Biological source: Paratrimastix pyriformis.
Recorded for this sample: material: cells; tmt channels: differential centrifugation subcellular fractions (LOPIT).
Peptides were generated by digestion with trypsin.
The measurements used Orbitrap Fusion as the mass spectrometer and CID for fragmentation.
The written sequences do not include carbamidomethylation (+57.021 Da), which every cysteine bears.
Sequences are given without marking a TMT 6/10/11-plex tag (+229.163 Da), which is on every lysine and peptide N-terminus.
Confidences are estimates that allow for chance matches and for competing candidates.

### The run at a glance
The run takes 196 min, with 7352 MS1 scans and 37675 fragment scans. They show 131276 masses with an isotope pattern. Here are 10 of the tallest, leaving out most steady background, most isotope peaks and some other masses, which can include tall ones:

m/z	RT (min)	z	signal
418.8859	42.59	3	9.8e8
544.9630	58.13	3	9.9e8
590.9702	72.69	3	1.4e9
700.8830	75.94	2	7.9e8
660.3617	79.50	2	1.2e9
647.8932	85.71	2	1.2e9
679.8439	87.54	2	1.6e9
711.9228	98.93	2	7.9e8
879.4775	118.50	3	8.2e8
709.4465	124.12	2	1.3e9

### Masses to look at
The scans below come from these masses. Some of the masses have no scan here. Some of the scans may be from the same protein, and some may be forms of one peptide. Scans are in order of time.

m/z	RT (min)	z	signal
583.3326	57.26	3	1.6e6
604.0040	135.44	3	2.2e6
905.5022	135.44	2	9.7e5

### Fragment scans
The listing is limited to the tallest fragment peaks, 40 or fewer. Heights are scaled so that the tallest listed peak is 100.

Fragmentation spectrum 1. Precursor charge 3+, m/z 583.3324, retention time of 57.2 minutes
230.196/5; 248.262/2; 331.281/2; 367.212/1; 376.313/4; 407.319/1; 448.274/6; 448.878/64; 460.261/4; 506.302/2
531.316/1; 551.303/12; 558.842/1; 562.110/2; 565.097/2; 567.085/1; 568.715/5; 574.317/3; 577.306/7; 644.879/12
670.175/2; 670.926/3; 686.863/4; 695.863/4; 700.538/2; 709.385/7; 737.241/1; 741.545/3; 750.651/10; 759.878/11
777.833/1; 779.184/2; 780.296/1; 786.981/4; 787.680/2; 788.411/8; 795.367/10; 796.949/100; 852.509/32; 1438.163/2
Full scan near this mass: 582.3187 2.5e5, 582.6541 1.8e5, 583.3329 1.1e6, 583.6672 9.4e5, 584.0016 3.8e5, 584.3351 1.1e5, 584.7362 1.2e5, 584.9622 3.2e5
Annotation: 506.302 y(4)++, 644.879 y(7)++ +GGY, 709.385 y(8)++ +E, 460.261 b(2) +TE, 574.317 b(4) +GG, 686.863 b(8)++, 577.306 precursor-H2O+++
Best match: TEGGYDYKK - 90%
Source protein: Coatomer subunit gamma (PAPYR_2264, A0ABQ8UPY7)

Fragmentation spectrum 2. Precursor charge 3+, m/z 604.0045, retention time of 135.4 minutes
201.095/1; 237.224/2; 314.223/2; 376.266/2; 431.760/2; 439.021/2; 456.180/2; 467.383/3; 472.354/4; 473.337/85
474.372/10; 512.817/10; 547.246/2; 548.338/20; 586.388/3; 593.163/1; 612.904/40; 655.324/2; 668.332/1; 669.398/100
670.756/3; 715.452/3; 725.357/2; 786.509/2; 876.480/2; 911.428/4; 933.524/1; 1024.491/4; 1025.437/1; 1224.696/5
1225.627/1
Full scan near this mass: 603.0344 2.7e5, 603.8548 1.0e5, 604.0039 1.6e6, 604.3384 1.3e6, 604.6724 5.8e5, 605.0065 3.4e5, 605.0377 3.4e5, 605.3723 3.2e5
Annotation: 376.266 y(1) +K, 473.337 y(2) +P, 715.452 y(4) +EI, 786.509 y(5) +A, 725.357 b(4), 911.428 b(5) +W, 1024.491 b(6) +L
Best match: NMSYWLAEIPK - 99%
Source protein: dihydropyrimidine dehydrogenase (NADP(+)) (PAPYR_2780, A0ABQ8UP25)

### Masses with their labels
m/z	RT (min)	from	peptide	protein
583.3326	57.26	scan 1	TEGGYDYKK	Coatomer subunit gamma (A0ABQ8UPY7)
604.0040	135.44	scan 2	NMSYWLAEIPK	dihydropyrimidine dehydrogenase (NADP(+)) (A0ABQ8UP25)
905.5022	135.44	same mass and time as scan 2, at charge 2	NMSYWLAEIPK	dihydropyrimidine dehydrogenase (NADP(+)) (A0ABQ8UP25)